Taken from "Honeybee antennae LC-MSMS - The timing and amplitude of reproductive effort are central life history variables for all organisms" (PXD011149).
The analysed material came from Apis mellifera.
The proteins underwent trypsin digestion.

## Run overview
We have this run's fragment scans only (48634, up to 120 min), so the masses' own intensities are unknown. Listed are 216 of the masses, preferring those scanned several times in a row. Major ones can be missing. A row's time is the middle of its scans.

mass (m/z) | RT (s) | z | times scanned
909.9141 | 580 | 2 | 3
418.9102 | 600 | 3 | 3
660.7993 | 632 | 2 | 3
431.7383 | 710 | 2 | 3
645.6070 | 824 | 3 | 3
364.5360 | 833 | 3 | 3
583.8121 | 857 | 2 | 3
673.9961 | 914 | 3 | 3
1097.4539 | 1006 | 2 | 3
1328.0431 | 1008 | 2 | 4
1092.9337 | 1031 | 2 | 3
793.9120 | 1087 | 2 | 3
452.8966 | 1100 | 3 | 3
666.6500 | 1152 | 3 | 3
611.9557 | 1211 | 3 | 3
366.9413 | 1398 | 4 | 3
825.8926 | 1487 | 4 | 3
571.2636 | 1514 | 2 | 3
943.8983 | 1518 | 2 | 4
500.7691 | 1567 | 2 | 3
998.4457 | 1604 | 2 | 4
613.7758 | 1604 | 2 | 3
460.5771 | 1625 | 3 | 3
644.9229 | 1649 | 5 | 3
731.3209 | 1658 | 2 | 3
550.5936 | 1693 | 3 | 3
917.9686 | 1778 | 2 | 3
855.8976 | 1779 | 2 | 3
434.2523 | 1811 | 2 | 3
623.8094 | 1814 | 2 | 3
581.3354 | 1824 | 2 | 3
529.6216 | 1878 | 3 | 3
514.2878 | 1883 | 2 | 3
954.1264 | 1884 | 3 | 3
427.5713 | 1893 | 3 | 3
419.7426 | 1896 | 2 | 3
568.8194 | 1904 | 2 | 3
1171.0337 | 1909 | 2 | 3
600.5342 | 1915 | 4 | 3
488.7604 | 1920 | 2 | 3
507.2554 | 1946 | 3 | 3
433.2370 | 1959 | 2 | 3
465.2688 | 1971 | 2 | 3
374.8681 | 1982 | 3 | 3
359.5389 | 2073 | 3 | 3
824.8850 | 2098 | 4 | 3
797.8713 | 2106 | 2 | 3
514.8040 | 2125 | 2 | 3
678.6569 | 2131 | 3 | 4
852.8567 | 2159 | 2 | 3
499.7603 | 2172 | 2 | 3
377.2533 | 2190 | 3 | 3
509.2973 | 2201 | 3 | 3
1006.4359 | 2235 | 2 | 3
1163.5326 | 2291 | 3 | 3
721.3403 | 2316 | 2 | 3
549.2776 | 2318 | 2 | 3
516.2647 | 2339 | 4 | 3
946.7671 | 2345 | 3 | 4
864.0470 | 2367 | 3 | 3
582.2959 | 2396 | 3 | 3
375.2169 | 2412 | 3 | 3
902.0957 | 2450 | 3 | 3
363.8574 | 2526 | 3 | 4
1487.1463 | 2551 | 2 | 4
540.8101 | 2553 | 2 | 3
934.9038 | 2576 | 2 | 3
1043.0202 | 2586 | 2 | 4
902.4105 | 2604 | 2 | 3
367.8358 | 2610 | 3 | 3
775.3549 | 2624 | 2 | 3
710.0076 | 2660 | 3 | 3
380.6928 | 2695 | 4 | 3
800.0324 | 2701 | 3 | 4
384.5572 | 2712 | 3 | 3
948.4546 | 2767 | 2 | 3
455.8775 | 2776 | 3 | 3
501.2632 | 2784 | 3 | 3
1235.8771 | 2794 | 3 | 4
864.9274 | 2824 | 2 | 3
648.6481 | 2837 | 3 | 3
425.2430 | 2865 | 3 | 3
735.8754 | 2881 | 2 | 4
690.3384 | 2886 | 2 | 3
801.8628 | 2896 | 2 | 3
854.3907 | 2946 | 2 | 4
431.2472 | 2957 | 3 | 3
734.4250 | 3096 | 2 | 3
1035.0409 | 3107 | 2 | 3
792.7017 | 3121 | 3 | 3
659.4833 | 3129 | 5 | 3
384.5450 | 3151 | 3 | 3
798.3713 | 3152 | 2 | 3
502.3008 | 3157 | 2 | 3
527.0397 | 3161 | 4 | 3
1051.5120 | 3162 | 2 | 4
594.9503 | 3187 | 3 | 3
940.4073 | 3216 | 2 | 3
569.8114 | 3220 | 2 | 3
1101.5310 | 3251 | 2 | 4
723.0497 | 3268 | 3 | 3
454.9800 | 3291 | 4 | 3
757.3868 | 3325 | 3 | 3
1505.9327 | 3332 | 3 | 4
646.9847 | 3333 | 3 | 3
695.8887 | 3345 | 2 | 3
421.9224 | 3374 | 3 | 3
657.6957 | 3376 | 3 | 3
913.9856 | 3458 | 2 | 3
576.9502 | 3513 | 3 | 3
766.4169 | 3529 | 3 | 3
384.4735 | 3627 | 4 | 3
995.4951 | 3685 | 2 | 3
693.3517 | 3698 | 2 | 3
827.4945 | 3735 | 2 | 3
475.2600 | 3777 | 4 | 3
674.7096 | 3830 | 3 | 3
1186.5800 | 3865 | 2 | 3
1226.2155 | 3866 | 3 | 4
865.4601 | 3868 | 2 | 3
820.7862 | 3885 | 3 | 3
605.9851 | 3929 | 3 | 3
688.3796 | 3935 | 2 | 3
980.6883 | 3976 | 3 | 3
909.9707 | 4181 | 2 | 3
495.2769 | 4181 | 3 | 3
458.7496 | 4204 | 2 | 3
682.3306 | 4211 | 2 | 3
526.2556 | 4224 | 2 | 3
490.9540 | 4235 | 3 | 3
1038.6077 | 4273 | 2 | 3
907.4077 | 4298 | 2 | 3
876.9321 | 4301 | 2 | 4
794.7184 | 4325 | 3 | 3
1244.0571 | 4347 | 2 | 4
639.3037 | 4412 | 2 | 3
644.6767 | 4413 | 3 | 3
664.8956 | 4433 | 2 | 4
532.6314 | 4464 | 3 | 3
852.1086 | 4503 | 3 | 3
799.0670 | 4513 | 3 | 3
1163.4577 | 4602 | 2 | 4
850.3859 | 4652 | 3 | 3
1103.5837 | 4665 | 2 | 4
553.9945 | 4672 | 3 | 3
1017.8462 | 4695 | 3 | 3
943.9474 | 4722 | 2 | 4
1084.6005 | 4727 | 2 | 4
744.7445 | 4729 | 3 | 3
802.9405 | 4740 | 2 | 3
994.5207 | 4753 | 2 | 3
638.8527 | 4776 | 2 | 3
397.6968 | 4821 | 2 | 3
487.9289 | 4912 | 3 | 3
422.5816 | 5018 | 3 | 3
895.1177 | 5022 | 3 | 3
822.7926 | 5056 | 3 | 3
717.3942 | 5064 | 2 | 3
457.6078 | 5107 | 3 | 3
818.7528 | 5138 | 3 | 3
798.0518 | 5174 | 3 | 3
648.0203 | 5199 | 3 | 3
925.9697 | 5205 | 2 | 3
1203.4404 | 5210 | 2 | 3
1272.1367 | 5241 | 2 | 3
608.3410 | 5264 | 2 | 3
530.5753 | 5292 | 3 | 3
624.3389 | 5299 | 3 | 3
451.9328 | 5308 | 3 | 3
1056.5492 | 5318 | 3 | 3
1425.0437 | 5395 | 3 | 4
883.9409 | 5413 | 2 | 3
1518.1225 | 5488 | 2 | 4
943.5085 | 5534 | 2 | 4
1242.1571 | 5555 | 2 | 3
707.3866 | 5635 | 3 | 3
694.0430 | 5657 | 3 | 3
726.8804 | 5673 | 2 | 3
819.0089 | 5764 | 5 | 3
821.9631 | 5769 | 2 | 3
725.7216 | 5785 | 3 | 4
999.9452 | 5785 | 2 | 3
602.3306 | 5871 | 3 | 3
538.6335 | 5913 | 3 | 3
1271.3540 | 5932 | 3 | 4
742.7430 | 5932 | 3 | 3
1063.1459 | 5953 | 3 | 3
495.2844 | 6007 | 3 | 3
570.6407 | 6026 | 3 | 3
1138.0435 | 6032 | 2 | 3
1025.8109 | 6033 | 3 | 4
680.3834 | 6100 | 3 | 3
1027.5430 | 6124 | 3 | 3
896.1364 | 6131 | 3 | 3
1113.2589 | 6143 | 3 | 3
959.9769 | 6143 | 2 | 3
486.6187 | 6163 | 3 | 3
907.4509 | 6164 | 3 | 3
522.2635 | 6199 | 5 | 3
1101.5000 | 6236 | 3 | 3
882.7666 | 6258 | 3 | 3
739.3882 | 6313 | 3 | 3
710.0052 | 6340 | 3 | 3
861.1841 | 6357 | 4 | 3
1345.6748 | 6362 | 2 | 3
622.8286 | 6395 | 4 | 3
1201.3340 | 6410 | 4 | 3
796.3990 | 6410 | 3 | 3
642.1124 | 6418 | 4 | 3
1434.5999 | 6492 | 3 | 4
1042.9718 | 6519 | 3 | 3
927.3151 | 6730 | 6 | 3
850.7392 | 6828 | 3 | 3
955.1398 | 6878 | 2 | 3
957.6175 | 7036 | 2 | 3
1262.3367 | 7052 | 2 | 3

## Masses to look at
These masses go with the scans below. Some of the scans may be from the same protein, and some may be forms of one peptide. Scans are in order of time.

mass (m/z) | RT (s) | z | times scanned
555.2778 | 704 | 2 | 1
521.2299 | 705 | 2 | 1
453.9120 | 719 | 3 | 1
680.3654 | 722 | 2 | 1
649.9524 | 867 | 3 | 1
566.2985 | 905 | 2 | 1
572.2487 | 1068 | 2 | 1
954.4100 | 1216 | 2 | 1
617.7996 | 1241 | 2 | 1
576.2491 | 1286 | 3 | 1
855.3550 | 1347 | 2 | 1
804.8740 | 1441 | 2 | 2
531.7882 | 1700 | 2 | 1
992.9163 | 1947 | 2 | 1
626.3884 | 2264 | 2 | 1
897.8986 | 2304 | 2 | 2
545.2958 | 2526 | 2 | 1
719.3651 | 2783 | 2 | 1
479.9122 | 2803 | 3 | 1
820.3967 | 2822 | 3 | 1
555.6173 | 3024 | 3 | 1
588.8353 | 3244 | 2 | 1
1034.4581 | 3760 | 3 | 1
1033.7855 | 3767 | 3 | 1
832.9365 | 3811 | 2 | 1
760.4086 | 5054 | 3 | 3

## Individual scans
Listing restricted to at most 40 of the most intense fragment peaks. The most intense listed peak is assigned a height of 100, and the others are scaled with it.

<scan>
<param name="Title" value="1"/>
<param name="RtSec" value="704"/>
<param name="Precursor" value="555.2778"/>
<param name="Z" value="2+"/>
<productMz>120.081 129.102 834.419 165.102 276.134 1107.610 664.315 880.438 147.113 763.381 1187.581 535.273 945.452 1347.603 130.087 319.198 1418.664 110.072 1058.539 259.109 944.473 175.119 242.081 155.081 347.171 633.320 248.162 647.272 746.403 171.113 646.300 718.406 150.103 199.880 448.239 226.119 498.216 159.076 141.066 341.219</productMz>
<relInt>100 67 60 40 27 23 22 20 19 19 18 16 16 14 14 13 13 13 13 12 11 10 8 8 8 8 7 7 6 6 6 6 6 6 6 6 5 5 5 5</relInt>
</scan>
Call: FQAVESEATK 0.99
From: Mitochondrial import inner membrane translocase subunit TIM44 (LOC412409, A0A7M7R9U3)
Labelled peaks: [(120.081, "imm(F)"), (129.102, "y1-H2O"), (130.087, "y1-NH3"), (147.113, "y1"), (171.113, "internal AV"), (248.162, "y2"), (259.109, "b2-NH3"), (276.134, "b2"), (319.198, "y3"), (347.171, "b3"), (448.239, "y4"), (535.273, "y5"), (646.300, "y6-H2O"), (664.315, "y6"), (763.381, "y7"), (834.419, "y8"), (944.473, "y9-H2O"), (945.452, "y9-NH3")]

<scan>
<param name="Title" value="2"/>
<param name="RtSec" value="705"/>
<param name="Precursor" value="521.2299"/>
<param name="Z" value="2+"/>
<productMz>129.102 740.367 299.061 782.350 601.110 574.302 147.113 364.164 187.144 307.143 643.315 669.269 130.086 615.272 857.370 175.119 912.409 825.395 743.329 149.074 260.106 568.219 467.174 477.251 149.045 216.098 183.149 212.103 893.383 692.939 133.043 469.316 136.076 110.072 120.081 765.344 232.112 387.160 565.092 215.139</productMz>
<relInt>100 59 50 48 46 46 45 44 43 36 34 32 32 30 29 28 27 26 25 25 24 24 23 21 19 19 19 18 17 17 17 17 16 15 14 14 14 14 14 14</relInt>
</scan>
Call: MQLTTC(cam)C(cam)K 0.99
From: Uncharacterized protein LOC724286 (724286, A0A7M7GLA3)
Labelled peaks: [(129.102, "y1-H2O"), (130.086, "y1-NH3"), (133.043, "imm(C(cam))"), (147.113, "y1"), (232.112, "a2"), (260.106, "b2"), (307.143, "y2"), (467.174, "y3"), (568.219, "y4"), (669.269, "y5"), (782.350, "y6"), (893.383, "y7-NH3")]

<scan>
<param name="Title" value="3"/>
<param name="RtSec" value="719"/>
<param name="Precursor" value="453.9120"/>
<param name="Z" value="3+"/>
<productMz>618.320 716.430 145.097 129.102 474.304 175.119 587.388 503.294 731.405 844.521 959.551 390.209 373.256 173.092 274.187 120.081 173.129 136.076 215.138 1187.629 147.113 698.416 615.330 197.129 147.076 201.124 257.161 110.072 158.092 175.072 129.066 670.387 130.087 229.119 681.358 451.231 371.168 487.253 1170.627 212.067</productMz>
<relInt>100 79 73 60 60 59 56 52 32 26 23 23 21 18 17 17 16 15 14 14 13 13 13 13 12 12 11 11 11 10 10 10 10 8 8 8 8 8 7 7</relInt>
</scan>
Call: TANNDKELTVVR 0.99
From: Epidermal growth factor receptor kinase substrate 8-like protein 1 isoform X1 (408693, A0A7M7IEB6)
Labelled peaks: [(145.097, "a2"), (158.092, "y1-NH3"), (173.092, "b2"), (173.129, "internal TV-CO"), (175.119, "y1"), (197.129, "internal LT-H2O"), (201.124, "internal TV"), (215.138, "internal LT"), (257.161, "y2-NH3"), (274.187, "y2"), (373.256, "y3"), (474.304, "y4"), (587.388, "y5"), (698.416, "y6-H2O"), (716.430, "y6"), (844.521, "y7"), (959.551, "y8"), (1187.629, "y10")]

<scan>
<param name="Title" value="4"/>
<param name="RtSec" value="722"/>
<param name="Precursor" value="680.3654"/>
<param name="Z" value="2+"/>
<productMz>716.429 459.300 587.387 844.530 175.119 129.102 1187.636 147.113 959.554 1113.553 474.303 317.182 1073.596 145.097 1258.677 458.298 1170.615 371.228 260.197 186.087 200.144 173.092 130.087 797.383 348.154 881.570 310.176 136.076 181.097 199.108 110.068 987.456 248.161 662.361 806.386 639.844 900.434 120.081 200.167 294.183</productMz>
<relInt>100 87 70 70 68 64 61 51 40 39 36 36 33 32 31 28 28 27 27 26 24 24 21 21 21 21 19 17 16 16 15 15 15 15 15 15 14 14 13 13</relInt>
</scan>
The same neutral mass as scan 3, in a different charge state and at about the same time. Shared peaks include scan 3's b2, y1, y4, y5, y6, y7, y8 and y10.
Call: TANNDKELTVVR 0.99
From: Epidermal growth factor receptor kinase substrate 8-like protein 1 isoform X1 (408693, A0A7M7IEB6)
Labelled peaks: [(145.097, "a2"), (173.092, "b2"), (175.119, "y1"), (186.087, "internal AN"), (371.228, "internal KEL"), (474.303, "y4"), (587.387, "y5"), (716.429, "y6"), (844.530, "y7"), (959.554, "y8"), (1073.596, "y9"), (1170.615, "y10-NH3"), (1187.636, "y10"), (1258.677, "y11")]

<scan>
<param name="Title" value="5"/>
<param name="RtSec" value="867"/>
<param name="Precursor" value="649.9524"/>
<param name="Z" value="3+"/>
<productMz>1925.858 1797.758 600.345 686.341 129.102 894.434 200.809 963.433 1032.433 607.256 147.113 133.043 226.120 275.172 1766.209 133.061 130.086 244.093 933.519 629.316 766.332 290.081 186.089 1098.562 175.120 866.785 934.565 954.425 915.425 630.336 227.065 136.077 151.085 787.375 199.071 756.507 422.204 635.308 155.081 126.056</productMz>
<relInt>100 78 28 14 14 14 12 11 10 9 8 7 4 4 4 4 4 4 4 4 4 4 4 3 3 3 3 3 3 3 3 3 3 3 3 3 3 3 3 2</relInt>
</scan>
Call: unidentified

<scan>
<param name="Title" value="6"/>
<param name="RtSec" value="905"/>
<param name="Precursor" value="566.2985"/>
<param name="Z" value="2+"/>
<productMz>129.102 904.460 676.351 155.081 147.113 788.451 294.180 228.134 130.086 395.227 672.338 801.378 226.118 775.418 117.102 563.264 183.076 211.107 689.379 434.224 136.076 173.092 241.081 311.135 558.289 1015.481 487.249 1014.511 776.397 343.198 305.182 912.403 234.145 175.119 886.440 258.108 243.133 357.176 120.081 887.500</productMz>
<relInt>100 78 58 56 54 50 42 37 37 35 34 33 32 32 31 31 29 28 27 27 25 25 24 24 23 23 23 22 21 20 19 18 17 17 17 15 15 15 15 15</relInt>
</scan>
Call: VQEVLEEASK 0.99
From: Mitochondrial import inner membrane translocase subunit TIM44 (LOC412409, A0A7M7R9U3)
Labelled peaks: [(129.102, "y1-H2O"), (130.086, "y1-NH3"), (147.113, "y1"), (211.107, "b2-NH3"), (228.134, "b2"), (234.145, "y2"), (305.182, "y3"), (357.176, "b3"), (434.224, "y4"), (563.264, "y5"), (676.351, "y6"), (775.418, "y7"), (904.460, "y8"), (1014.511, "y9-H2O")]
Another precursor seems to contribute: EAQENYTFK (2+, m/z 565.26): y2 294.180, y3 395.227, y4 558.289, y5 672.338, y6 801.378

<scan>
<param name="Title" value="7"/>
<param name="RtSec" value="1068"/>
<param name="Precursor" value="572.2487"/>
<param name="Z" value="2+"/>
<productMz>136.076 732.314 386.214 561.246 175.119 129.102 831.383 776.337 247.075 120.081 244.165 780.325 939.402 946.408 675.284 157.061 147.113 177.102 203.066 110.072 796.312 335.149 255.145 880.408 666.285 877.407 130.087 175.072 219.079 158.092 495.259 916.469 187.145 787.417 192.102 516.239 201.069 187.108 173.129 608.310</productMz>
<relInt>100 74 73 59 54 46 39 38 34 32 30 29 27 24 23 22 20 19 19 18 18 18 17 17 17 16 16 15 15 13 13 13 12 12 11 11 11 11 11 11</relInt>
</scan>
Call: GFYTNPEC(cam)R 0.98
From: Uncharacterized protein LOC725683 isoform X1 (725683, A0A7M7GWU2)
Labelled peaks: [(120.081, "imm(F)"), (136.076, "imm(Y)"), (158.092, "y1-NH3"), (175.119, "y1"), (177.102, "a2"), (335.149, "y2"), (561.246, "y4"), (675.284, "y5"), (776.337, "y6"), (939.402, "y7")]

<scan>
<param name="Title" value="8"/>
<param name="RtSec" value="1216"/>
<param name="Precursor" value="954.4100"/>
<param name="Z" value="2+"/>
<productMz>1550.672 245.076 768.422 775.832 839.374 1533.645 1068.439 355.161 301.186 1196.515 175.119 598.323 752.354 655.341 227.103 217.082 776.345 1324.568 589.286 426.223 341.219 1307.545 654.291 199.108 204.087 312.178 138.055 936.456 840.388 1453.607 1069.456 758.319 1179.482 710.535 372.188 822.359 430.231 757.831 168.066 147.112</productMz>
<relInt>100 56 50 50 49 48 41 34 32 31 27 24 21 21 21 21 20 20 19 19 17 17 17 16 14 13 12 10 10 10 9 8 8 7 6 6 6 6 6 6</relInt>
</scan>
Call: DELPEQQNDSYYNHR 0.99
From: Epidermal growth factor receptor kinase substrate 8-like protein 1 isoform X1 (408693, A0A7M7IEB6)
Labelled peaks: [(175.119, "y1"), (199.108, "internal PE-CO"), (217.082, "a2"), (227.103, "internal PE"), (245.076, "b2"), (312.178, "y2"), (355.161, "internal PEQ"), (426.223, "y3"), (589.286, "y4"), (752.354, "y5"), (775.832, "y12 2+"), (822.359, "b7-H2O"), (839.374, "y6"), (840.388, "b7"), (1068.439, "y8"), (1069.456, "b9"), (1179.482, "y9-NH3"), (1196.515, "y9"), (1307.545, "y10-NH3"), (1324.568, "y10"), (1453.607, "y11"), (1533.645, "y12-NH3"), (1550.672, "y12")]

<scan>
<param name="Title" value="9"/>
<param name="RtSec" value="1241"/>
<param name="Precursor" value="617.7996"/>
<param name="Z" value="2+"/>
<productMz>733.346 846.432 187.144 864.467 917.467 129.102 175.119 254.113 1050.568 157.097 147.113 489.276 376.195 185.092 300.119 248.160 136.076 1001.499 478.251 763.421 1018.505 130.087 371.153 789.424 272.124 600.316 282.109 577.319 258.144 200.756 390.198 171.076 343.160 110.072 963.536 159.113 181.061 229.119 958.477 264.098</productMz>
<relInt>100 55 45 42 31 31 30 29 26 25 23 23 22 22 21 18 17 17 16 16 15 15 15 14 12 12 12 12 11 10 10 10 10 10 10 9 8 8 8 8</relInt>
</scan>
Call: ESTAIDEISNR 0.99
From: phosphatidate phosphatase (410201, A0A7M7R424)
Labelled peaks: [(175.119, "y1"), (229.119, "internal ID"), (300.119, "b3-H2O"), (371.153, "b4-H2O"), (376.195, "y3"), (489.276, "y4"), (600.316, "y5-H2O"), (733.346, "y6"), (846.432, "y7"), (917.467, "y8"), (1001.499, "y9-NH3"), (1018.505, "y9")]
Another precursor seems to contribute: SPSVTSVVTETK (2+, m/z 617.83): y1 147.113, b2 185.092, y2 248.160, b3 272.124, y4 478.251, y5 577.319, y7 763.421, y8 864.467, y9 963.536, y10 1050.568

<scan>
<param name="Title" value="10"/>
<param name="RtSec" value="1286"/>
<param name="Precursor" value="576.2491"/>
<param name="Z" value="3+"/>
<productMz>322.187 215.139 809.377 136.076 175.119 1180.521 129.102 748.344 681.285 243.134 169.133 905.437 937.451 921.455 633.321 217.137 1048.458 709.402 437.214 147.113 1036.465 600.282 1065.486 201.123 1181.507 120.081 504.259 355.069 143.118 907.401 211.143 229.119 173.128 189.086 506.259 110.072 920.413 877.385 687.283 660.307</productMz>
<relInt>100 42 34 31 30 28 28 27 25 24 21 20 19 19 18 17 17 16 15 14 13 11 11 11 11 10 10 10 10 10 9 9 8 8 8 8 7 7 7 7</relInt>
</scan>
Call: QGHSYNYEDSEIER 0.90
From: Epidermal growth factor receptor kinase substrate 8-like protein 1 isoform X1 (408693, A0A7M7IEB6)
Labelled peaks: [(110.072, "imm(H)"), (136.076, "imm(Y)"), (175.119, "y1"), (633.321, "y5"), (687.283, "b6"), (748.344, "y6"), (877.385, "y7")]
Another precursor seems to contribute: IETSIDQQKEDDFR (3+, m/z 575.28): b2 243.134, y2 322.187, y3 437.214, y5 681.285, y6 809.377, y8 1065.486, y9 1180.521

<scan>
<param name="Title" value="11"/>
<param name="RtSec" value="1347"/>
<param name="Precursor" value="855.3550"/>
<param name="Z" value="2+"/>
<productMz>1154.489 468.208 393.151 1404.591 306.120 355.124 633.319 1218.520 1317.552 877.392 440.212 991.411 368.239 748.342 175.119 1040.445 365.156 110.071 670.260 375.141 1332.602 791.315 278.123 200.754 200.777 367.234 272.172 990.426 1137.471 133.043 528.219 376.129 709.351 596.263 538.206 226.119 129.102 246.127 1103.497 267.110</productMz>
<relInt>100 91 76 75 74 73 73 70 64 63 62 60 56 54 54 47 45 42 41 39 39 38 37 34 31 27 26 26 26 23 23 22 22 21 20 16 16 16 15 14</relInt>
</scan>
Against scan 10, this peptide measures about 17.03 Da lighter. The peaks in common include scan 10's y1, y5, y6 and y7. Shifted by that mass: scan 10's b6 to 670.260.
Call: (pyro)-QGHSYNYEDSEIER 0.99
From: Epidermal growth factor receptor kinase substrate 8-like protein 1 isoform X1 (408693, A0A7M7IEB6)
Labelled peaks: [(110.071, "imm(H)"), (175.119, "y1"), (278.123, "a3"), (306.120, "b3"), (365.156, "a4"), (375.141, "b4-H2O"), (376.129, "b4-NH3"), (393.151, "b4"), (538.206, "b5-H2O"), (633.319, "y5"), (670.260, "b6"), (748.342, "y6"), (791.315, "y13-NH3 2+"), (877.392, "y7"), (1040.445, "y8"), (1137.471, "y9-NH3"), (1154.489, "y9"), (1317.552, "y10"), (1404.591, "y11")]

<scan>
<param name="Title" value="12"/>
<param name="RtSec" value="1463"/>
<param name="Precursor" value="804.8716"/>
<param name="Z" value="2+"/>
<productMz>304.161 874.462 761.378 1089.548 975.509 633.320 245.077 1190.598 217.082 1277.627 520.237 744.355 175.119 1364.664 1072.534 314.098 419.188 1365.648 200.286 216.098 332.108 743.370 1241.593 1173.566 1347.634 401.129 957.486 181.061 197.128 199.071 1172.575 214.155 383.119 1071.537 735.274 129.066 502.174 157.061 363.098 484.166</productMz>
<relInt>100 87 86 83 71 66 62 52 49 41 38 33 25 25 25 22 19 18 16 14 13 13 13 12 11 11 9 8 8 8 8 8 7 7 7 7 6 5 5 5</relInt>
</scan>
Call: DESSTNTLQLTDER 0.99
From: Uncharacterized protein LOC725683 isoform X1 (725683, A0A7M7GWU2)
Labelled peaks: [(175.119, "y1"), (216.098, "internal TN"), (217.082, "a2"), (245.077, "b2"), (304.161, "y2"), (314.098, "b3-H2O"), (332.108, "b3"), (401.129, "b4-H2O"), (419.188, "y3"), (502.174, "b5-H2O"), (520.237, "y4"), (633.320, "y5"), (735.274, "b7"), (743.370, "y6-H2O"), (744.355, "y6-NH3"), (761.378, "y6"), (874.462, "y7"), (975.509, "y8"), (1071.537, "y9-H2O"), (1072.534, "y9-NH3"), (1089.548, "y9"), (1173.566, "y10-NH3"), (1190.598, "y10"), (1277.627, "y11"), (1347.634, "y12-NH3"), (1364.664, "y12")]

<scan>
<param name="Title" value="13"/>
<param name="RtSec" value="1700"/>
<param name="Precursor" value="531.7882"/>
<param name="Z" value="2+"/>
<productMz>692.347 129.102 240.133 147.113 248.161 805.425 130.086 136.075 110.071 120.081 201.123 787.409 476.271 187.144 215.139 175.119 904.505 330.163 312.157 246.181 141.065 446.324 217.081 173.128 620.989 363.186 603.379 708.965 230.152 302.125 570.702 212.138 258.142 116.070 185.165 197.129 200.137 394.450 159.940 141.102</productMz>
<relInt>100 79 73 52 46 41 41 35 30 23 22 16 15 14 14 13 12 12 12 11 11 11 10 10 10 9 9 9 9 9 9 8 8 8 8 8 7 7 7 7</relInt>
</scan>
Call: GTVLSELDTK 0.99
From: Vesicle-trafficking protein SEC22b-B (413394, A0A7M7R6M3)
Labelled peaks: [(129.102, "y1-H2O"), (130.086, "y1-NH3"), (141.065, "b2-H2O"), (147.113, "y1"), (173.128, "internal TV-CO"), (201.123, "internal TV"), (217.081, "internal SE"), (230.152, "a3"), (240.133, "b3-H2O"), (248.161, "y2"), (258.142, "b3"), (312.157, "internal LSE-H2O"), (330.163, "internal LSE"), (363.186, "y3"), (476.271, "y4"), (692.347, "y6"), (787.409, "y7-H2O"), (805.425, "y7"), (904.505, "y8")]

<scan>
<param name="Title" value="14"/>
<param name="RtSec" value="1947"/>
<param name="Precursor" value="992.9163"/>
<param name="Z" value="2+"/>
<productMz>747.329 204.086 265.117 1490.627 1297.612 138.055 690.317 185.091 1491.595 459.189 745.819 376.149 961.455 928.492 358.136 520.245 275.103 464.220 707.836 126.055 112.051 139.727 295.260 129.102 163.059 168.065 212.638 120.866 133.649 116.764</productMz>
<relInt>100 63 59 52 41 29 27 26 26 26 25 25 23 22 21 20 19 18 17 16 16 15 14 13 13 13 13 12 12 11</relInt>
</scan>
Call: EYTTPDDSDTLGPEGMEK 0.90
From: Defective in cullin neddylation protein (410394, A0A7M7GUW2)
Labelled peaks: [(129.102, "y1-H2O"), (265.117, "a2"), (275.103, "b2-H2O"), (376.149, "b3-H2O"), (464.220, "y4"), (690.317, "y6"), (745.819, "y14 2+"), (747.329, "y7"), (961.455, "y9"), (1490.627, "y14")]

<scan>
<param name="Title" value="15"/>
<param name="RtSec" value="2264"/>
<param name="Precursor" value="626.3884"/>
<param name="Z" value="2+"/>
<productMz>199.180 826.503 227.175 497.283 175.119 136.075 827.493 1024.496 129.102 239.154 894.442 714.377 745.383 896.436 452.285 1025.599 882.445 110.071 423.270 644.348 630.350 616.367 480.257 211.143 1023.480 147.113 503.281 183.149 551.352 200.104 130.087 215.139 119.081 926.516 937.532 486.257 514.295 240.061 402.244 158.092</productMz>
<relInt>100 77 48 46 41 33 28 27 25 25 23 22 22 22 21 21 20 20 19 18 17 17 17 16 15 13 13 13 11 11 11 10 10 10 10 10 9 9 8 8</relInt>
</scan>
Call: LIAQPLIQVEK 0.99
From: Mitochondrial import inner membrane translocase subunit TIM44 (LOC412409, A0A7M7R9U3)
Labelled peaks: [(129.102, "y1-H2O"), (130.087, "y1-NH3"), (147.113, "y1"), (199.180, "a2"), (227.175, "b2"), (452.285, "internal QPLI"), (486.257, "y4-NH3"), (503.281, "y4"), (551.352, "internal PLIQV"), (616.367, "y5"), (826.503, "y7"), (937.532, "y8-NH3"), (1025.599, "y9")]

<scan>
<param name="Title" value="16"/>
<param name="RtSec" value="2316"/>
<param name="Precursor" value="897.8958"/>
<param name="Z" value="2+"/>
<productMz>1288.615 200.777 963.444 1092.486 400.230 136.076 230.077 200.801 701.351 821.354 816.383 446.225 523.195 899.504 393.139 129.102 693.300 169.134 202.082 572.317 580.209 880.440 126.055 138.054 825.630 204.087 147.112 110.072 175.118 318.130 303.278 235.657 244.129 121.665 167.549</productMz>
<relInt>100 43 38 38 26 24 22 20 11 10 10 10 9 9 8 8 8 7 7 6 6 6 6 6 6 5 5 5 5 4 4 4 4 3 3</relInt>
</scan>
Call: NDYNPVEFDETAPGAR 0.90
From: YTH domain-containing family protein 1 (551840, A0A7M7RB45)
Labelled peaks: [(136.076, "imm(Y)"), (175.118, "y1"), (202.082, "a2"), (230.077, "b2"), (393.139, "b3"), (400.230, "y4"), (572.317, "y6"), (701.351, "y7"), (816.383, "y8"), (963.444, "y9"), (1092.486, "y10"), (1288.615, "y12")]

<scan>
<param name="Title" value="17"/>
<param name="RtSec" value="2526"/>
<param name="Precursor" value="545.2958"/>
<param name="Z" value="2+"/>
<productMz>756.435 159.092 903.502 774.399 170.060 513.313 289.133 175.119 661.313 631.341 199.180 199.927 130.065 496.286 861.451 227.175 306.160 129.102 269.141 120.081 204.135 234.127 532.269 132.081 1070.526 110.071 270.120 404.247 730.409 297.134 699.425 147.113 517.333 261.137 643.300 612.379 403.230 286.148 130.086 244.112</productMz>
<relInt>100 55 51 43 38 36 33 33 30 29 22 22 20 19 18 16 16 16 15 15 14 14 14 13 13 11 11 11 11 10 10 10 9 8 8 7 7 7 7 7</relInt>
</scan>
Call: WFGSVPIQR 0.99
From: Derlin (727262, A0A7M7G0I5)
Labelled peaks: [(120.081, "imm(F)"), (159.092, "imm(W)"), (175.119, "y1"), (286.148, "y2-NH3"), (306.160, "a2"), (496.286, "y4-NH3"), (513.313, "y4"), (612.379, "y5"), (756.435, "y7"), (903.502, "y8")]

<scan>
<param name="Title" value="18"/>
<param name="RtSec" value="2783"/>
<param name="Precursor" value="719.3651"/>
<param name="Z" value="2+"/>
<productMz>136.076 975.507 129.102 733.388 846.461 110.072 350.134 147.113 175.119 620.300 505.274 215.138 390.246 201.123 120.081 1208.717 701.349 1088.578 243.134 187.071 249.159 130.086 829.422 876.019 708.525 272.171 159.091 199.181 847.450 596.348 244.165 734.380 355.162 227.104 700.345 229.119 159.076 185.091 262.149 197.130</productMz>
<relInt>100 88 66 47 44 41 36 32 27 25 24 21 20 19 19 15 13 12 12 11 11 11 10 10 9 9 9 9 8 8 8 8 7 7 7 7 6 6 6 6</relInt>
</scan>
Call: GEYLEILDDSRK 0.99
From: Epidermal growth factor receptor kinase substrate 8-like protein 1 isoform X1 (408693, A0A7M7IEB6)
Labelled peaks: [(129.102, "y1-H2O"), (130.086, "y1-NH3"), (136.076, "imm(Y)"), (147.113, "y1"), (159.076, "a2"), (187.071, "b2"), (201.123, "internal LD-CO"), (215.138, "internal LE-CO"), (229.119, "internal LD"), (243.134, "internal LE"), (350.134, "b3"), (390.246, "y3"), (505.274, "y4"), (620.300, "y5"), (733.388, "y6"), (846.461, "y7"), (975.507, "y8"), (1088.578, "y9")]

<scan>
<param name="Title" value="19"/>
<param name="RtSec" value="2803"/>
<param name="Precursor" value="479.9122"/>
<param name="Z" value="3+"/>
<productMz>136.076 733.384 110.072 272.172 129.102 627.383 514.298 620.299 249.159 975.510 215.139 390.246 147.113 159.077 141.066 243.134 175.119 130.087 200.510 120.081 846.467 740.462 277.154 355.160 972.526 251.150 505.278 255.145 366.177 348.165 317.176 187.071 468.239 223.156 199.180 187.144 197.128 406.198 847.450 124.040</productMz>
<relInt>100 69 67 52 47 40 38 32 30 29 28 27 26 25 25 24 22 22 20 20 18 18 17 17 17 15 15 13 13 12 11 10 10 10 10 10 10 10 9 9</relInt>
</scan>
Same neutral mass as scan 18, in a different charge state and at about the same time. Recurring here: scan 18's b2, y1, y3, y4, y5, y6, y7 and y8.
Call: GEYLEILDDSRK 0.99
From: Epidermal growth factor receptor kinase substrate 8-like protein 1 isoform X1 (408693, A0A7M7IEB6)
Labelled peaks: [(129.102, "y1-H2O"), (130.087, "y1-NH3"), (136.076, "imm(Y)"), (147.113, "y1"), (159.077, "a2"), (187.071, "b2"), (390.246, "y3"), (406.198, "internal EYL"), (505.278, "y4"), (620.299, "y5"), (733.384, "y6"), (846.467, "y7"), (975.510, "y8")]

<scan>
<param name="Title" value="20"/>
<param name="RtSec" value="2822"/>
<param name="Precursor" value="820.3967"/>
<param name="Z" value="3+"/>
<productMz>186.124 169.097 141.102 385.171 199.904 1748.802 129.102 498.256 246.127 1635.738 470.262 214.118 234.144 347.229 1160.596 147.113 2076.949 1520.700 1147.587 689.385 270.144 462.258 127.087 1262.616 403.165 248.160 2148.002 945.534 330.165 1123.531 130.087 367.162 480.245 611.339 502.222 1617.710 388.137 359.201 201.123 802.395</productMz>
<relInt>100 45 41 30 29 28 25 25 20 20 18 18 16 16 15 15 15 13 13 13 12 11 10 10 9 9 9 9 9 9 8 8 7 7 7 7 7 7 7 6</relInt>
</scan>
Call: NVPATDLIDEEDSDKQNLDLSK 0.99
From: Importin subunit alpha (412511, A0A7M7LQY8)
Labelled peaks: [(129.102, "y1-H2O"), (130.087, "y1-NH3"), (141.102, "internal PA-CO"), (147.113, "y1"), (169.097, "internal PA"), (186.124, "a2"), (201.123, "internal LS"), (214.118, "b2"), (234.144, "y2"), (270.144, "internal PAT"), (330.165, "internal TDL"), (347.229, "y3"), (385.171, "internal PATD"), (462.258, "y4"), (498.256, "internal PATDL"), (611.339, "internal PATDLI"), (689.385, "y6"), (945.534, "y8"), (1123.531, "y20 2+"), (1147.587, "y10"), (1262.616, "y11"), (1520.700, "y13"), (1617.710, "y14-H2O"), (1635.738, "y14"), (1748.802, "y15")]

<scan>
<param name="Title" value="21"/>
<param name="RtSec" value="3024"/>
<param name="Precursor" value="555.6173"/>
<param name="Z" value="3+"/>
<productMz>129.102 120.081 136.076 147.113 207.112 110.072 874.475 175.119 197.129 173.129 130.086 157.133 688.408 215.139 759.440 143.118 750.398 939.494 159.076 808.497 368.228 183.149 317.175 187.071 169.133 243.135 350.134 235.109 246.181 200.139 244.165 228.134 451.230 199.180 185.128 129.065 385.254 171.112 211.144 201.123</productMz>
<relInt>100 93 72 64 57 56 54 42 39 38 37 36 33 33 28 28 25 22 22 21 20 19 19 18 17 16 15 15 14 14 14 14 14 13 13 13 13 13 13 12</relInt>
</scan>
Call: ELLNDDSKFEDIVK 0.85
From: Vacuolar protein sorting-associated protein 37B (724720, A0A7M7LIB7)
Labelled peaks: [(120.081, "imm(F)"), (129.102, "y1-H2O"), (130.086, "y1-NH3"), (147.113, "y1"), (215.139, "a2"), (243.135, "b2"), (246.181, "y2"), (750.398, "y6")]

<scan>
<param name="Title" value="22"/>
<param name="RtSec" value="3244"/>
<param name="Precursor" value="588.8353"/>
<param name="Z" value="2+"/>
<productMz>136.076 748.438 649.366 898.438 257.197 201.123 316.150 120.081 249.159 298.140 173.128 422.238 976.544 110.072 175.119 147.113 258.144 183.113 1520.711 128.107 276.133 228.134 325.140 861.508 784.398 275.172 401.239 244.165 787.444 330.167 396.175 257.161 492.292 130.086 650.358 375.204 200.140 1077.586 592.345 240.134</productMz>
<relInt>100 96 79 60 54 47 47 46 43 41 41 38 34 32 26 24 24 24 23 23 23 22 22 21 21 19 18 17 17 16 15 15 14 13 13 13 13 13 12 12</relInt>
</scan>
Call: VTDIVGGLFQK 0.99
From: Mitochondrial import inner membrane translocase subunit TIM44 (LOC412409, A0A7M7R9U3)
Labelled peaks: [(120.081, "imm(F)"), (130.086, "y1-NH3"), (147.113, "y1"), (173.128, "a2"), (183.113, "b2-H2O"), (201.123, "b2"), (228.134, "internal GGL"), (257.161, "y2-H2O"), (258.144, "y2-NH3"), (275.172, "y2"), (276.133, "internal FQ"), (298.140, "b3-H2O"), (316.150, "b3"), (330.167, "internal TDI"), (375.204, "internal GGLF"), (422.238, "y3"), (592.345, "y5"), (649.366, "y6"), (748.438, "y7"), (861.508, "y8"), (976.544, "y9"), (1077.586, "y10")]

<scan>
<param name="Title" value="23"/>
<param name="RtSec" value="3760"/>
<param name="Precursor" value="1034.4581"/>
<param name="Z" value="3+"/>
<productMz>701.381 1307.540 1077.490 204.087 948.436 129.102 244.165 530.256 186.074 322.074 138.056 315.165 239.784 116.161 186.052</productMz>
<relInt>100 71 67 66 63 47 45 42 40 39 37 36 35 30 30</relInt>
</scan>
Call: NSLKGEEEIFDMDGINDDESC(cam)PTASTPK at M+2 0.60
From: phosphatidate phosphatase (410201, A0A7M7R424), if the peptide is right
Labelled peaks: [(129.102, "y1-H2O"), (244.165, "y2"), (315.165, "b3"), (701.381, "y7"), (948.436, "y9"), (1077.490, "y10"), (1307.540, "y12")]

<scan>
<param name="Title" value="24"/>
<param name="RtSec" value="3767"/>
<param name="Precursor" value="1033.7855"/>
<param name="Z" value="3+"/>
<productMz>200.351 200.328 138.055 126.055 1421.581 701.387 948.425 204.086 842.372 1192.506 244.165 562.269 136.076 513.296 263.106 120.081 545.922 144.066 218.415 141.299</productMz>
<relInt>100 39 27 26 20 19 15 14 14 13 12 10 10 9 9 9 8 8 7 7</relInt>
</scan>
Call: NSLKGEEEIFDMDGINDDESC(cam)PTASTPK 0.60
From: phosphatidate phosphatase (410201, A0A7M7R424), if the peptide is right
Labelled peaks: [(120.081, "imm(F)"), (244.165, "y2"), (701.387, "y7"), (1192.506, "y11"), (1421.581, "y13")]

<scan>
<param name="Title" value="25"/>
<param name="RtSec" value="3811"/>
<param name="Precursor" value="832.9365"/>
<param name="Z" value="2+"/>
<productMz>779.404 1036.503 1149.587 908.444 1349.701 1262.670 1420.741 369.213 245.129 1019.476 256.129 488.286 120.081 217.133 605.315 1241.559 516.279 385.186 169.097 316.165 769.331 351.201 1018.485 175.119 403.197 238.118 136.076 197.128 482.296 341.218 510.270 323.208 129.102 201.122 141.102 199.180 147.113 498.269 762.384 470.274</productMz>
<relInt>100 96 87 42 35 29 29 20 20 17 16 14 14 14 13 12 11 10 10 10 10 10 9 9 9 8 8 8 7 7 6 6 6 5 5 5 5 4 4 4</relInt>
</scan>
Call: FPASLIQEPTAFTSR 0.99
From: Epidermal growth factor receptor kinase substrate 8-like protein 1 isoform X1 (408693, A0A7M7IEB6)
Labelled peaks: [(120.081, "imm(F)"), (141.102, "internal PA-CO"), (169.097, "internal PA"), (175.119, "y1"), (201.122, "internal SL"), (217.133, "a2"), (238.118, "internal PAS-H2O"), (245.129, "b2"), (256.129, "internal PAS"), (316.165, "b3"), (369.213, "internal PASL"), (385.186, "b4-H2O"), (403.197, "b4"), (482.296, "internal PASLI"), (488.286, "a5"), (498.269, "b5-H2O"), (510.270, "y4"), (516.279, "b5"), (779.404, "y7"), (908.444, "y8"), (1018.485, "y9-H2O"), (1019.476, "y9-NH3"), (1036.503, "y9"), (1149.587, "y10"), (1262.670, "y11"), (1349.701, "y12"), (1420.741, "y13")]

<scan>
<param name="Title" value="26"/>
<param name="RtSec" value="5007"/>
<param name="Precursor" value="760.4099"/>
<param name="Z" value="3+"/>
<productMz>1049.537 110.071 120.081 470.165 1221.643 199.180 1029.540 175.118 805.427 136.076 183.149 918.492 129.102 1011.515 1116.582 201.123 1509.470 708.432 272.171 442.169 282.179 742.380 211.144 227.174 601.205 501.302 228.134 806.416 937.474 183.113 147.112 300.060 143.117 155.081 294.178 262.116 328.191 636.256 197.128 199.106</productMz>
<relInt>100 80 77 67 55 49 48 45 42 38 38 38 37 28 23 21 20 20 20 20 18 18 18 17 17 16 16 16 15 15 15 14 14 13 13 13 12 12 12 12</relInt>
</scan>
Call: LLGEPGEGPSLLSPGIHSFPFK 0.90
From: Arrestin domain-containing protein 4 (410896, A0A7M7R4P9)
Labelled peaks: [(110.071, "imm(H)"), (120.081, "imm(F)"), (129.102, "y1-H2O"), (147.112, "y1"), (199.180, "a2"), (227.174, "b2"), (294.178, "y2"), (937.474, "b10"), (1029.540, "y9"), (1116.582, "y10")]

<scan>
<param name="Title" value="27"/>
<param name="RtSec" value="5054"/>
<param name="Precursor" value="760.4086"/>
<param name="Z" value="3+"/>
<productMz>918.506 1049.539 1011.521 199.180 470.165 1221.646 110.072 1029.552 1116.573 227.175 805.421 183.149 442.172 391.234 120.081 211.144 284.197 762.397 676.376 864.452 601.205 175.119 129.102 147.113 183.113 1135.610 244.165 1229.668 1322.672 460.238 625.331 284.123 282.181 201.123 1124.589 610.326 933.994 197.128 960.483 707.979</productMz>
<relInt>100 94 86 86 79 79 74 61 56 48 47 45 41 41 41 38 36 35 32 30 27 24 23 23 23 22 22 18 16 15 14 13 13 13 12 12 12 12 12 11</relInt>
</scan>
Same precursor as scan 26. The peaks in common include that scan's b2, y1, y9 and y10.
Call: LLGEPGEGPSLLSPGIHSFPFK 0.90
From: Arrestin domain-containing protein 4 (410896, A0A7M7R4P9)
Labelled peaks: [(110.072, "imm(H)"), (120.081, "imm(F)"), (129.102, "y1-H2O"), (147.113, "y1"), (199.180, "a2"), (227.175, "b2"), (284.123, "internal GEP"), (284.197, "b3"), (391.234, "y3"), (625.331, "y5"), (762.397, "y6"), (933.994, "y18 2+"), (1029.552, "y9"), (1116.573, "y10"), (1229.668, "y11")]

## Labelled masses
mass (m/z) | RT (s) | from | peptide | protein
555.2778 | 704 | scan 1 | FQAVESEATK | Mitochondrial import inner membrane translocase subunit TIM44 (A0A7M7R9U3)
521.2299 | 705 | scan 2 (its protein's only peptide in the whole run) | MQLTTC(cam)C(cam)K | Uncharacterized protein LOC724286 (A0A7M7GLA3) (rests on one peptide)
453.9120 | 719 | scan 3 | TANNDKELTVVR | Epidermal growth factor receptor kinase substrate 8-like protein 1 isoform X1 (A0A7M7IEB6)
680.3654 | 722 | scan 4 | TANNDKELTVVR | Epidermal growth factor receptor kinase substrate 8-like protein 1 isoform X1 (A0A7M7IEB6)
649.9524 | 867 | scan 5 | unassigned | -
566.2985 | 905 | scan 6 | VQEVLEEASK | Mitochondrial import inner membrane translocase subunit TIM44 (A0A7M7R9U3)
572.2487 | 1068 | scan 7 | GFYTNPEC(cam)R | Uncharacterized protein LOC725683 isoform X1 (A0A7M7GWU2)
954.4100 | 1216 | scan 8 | DELPEQQNDSYYNHR | Epidermal growth factor receptor kinase substrate 8-like protein 1 isoform X1 (A0A7M7IEB6)
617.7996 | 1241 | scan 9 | ESTAIDEISNR | phosphatidate phosphatase (A0A7M7R424)
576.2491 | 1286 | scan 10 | QGHSYNYEDSEIER | Epidermal growth factor receptor kinase substrate 8-like protein 1 isoform X1 (A0A7M7IEB6)
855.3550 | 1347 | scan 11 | (pyro)-QGHSYNYEDSEIER | Epidermal growth factor receptor kinase substrate 8-like protein 1 isoform X1 (A0A7M7IEB6)
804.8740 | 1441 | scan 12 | DESSTNTLQLTDER | Uncharacterized protein LOC725683 isoform X1 (A0A7M7GWU2)
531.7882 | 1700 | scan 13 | GTVLSELDTK | Vesicle-trafficking protein SEC22b-B (A0A7M7R6M3)
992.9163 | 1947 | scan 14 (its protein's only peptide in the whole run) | EYTTPDDSDTLGPEGMEK | Defective in cullin neddylation protein (A0A7M7GUW2) (rests on one peptide)
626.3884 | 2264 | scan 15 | LIAQPLIQVEK | Mitochondrial import inner membrane translocase subunit TIM44 (A0A7M7R9U3)
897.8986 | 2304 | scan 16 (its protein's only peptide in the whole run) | NDYNPVEFDETAPGAR | YTH domain-containing family protein 1 (A0A7M7RB45) (rests on one peptide)
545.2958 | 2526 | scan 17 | WFGSVPIQR | Derlin (A0A7M7G0I5)
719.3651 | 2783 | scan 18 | GEYLEILDDSRK | Epidermal growth factor receptor kinase substrate 8-like protein 1 isoform X1 (A0A7M7IEB6)
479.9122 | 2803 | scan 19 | GEYLEILDDSRK | Epidermal growth factor receptor kinase substrate 8-like protein 1 isoform X1 (A0A7M7IEB6)
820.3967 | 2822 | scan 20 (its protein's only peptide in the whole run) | NVPATDLIDEEDSDKQNLDLSK | Importin subunit alpha (A0A7M7LQY8) (rests on one peptide)
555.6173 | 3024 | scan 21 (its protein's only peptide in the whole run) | ELLNDDSKFEDIVK | Vacuolar protein sorting-associated protein 37B (A0A7M7LIB7) (rests on one peptide)
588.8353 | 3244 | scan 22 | VTDIVGGLFQK | Mitochondrial import inner membrane translocase subunit TIM44 (A0A7M7R9U3)
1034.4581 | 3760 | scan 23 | NSLKGEEEIFDMDGINDDESC(cam)PTASTPK at M+2 (uncertain) | phosphatidate phosphatase (A0A7M7R424), if the peptide is right
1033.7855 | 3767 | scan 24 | NSLKGEEEIFDMDGINDDESC(cam)PTASTPK (uncertain) | phosphatidate phosphatase (A0A7M7R424), if the peptide is right
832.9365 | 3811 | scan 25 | FPASLIQEPTAFTSR | Epidermal growth factor receptor kinase substrate 8-like protein 1 isoform X1 (A0A7M7IEB6)
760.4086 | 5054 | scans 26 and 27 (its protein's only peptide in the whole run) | LLGEPGEGPSLLSPGIHSFPFK | Arrestin domain-containing protein 4 (A0A7M7R4P9) (rests on one peptide)

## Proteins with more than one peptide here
- Scans 1, 6, 15 and 22: 4 peptides of Mitochondrial import inner membrane translocase subunit TIM44 (LOC412409, A0A7M7R9U3). These scans cover residues 111-120, 136-145, 287-297 and 354-364 of its 456 residues.
- Scans 3, 4, 8, 10, 11, 18, 19 and 25: 5 peptides of Epidermal growth factor receptor kinase substrate 8-like protein 1 isoform X1 (408693, A0A7M7IEB6). These scans cover residues 100-114, 431-445, 538-561 and 606-619 of its 878 residues.
- Scans 7 and 12: 2 peptides of Uncharacterized protein LOC725683 isoform X1 (725683, A0A7M7GWU2). These scans cover residues 345-353 and 495-508 of its 685 residues.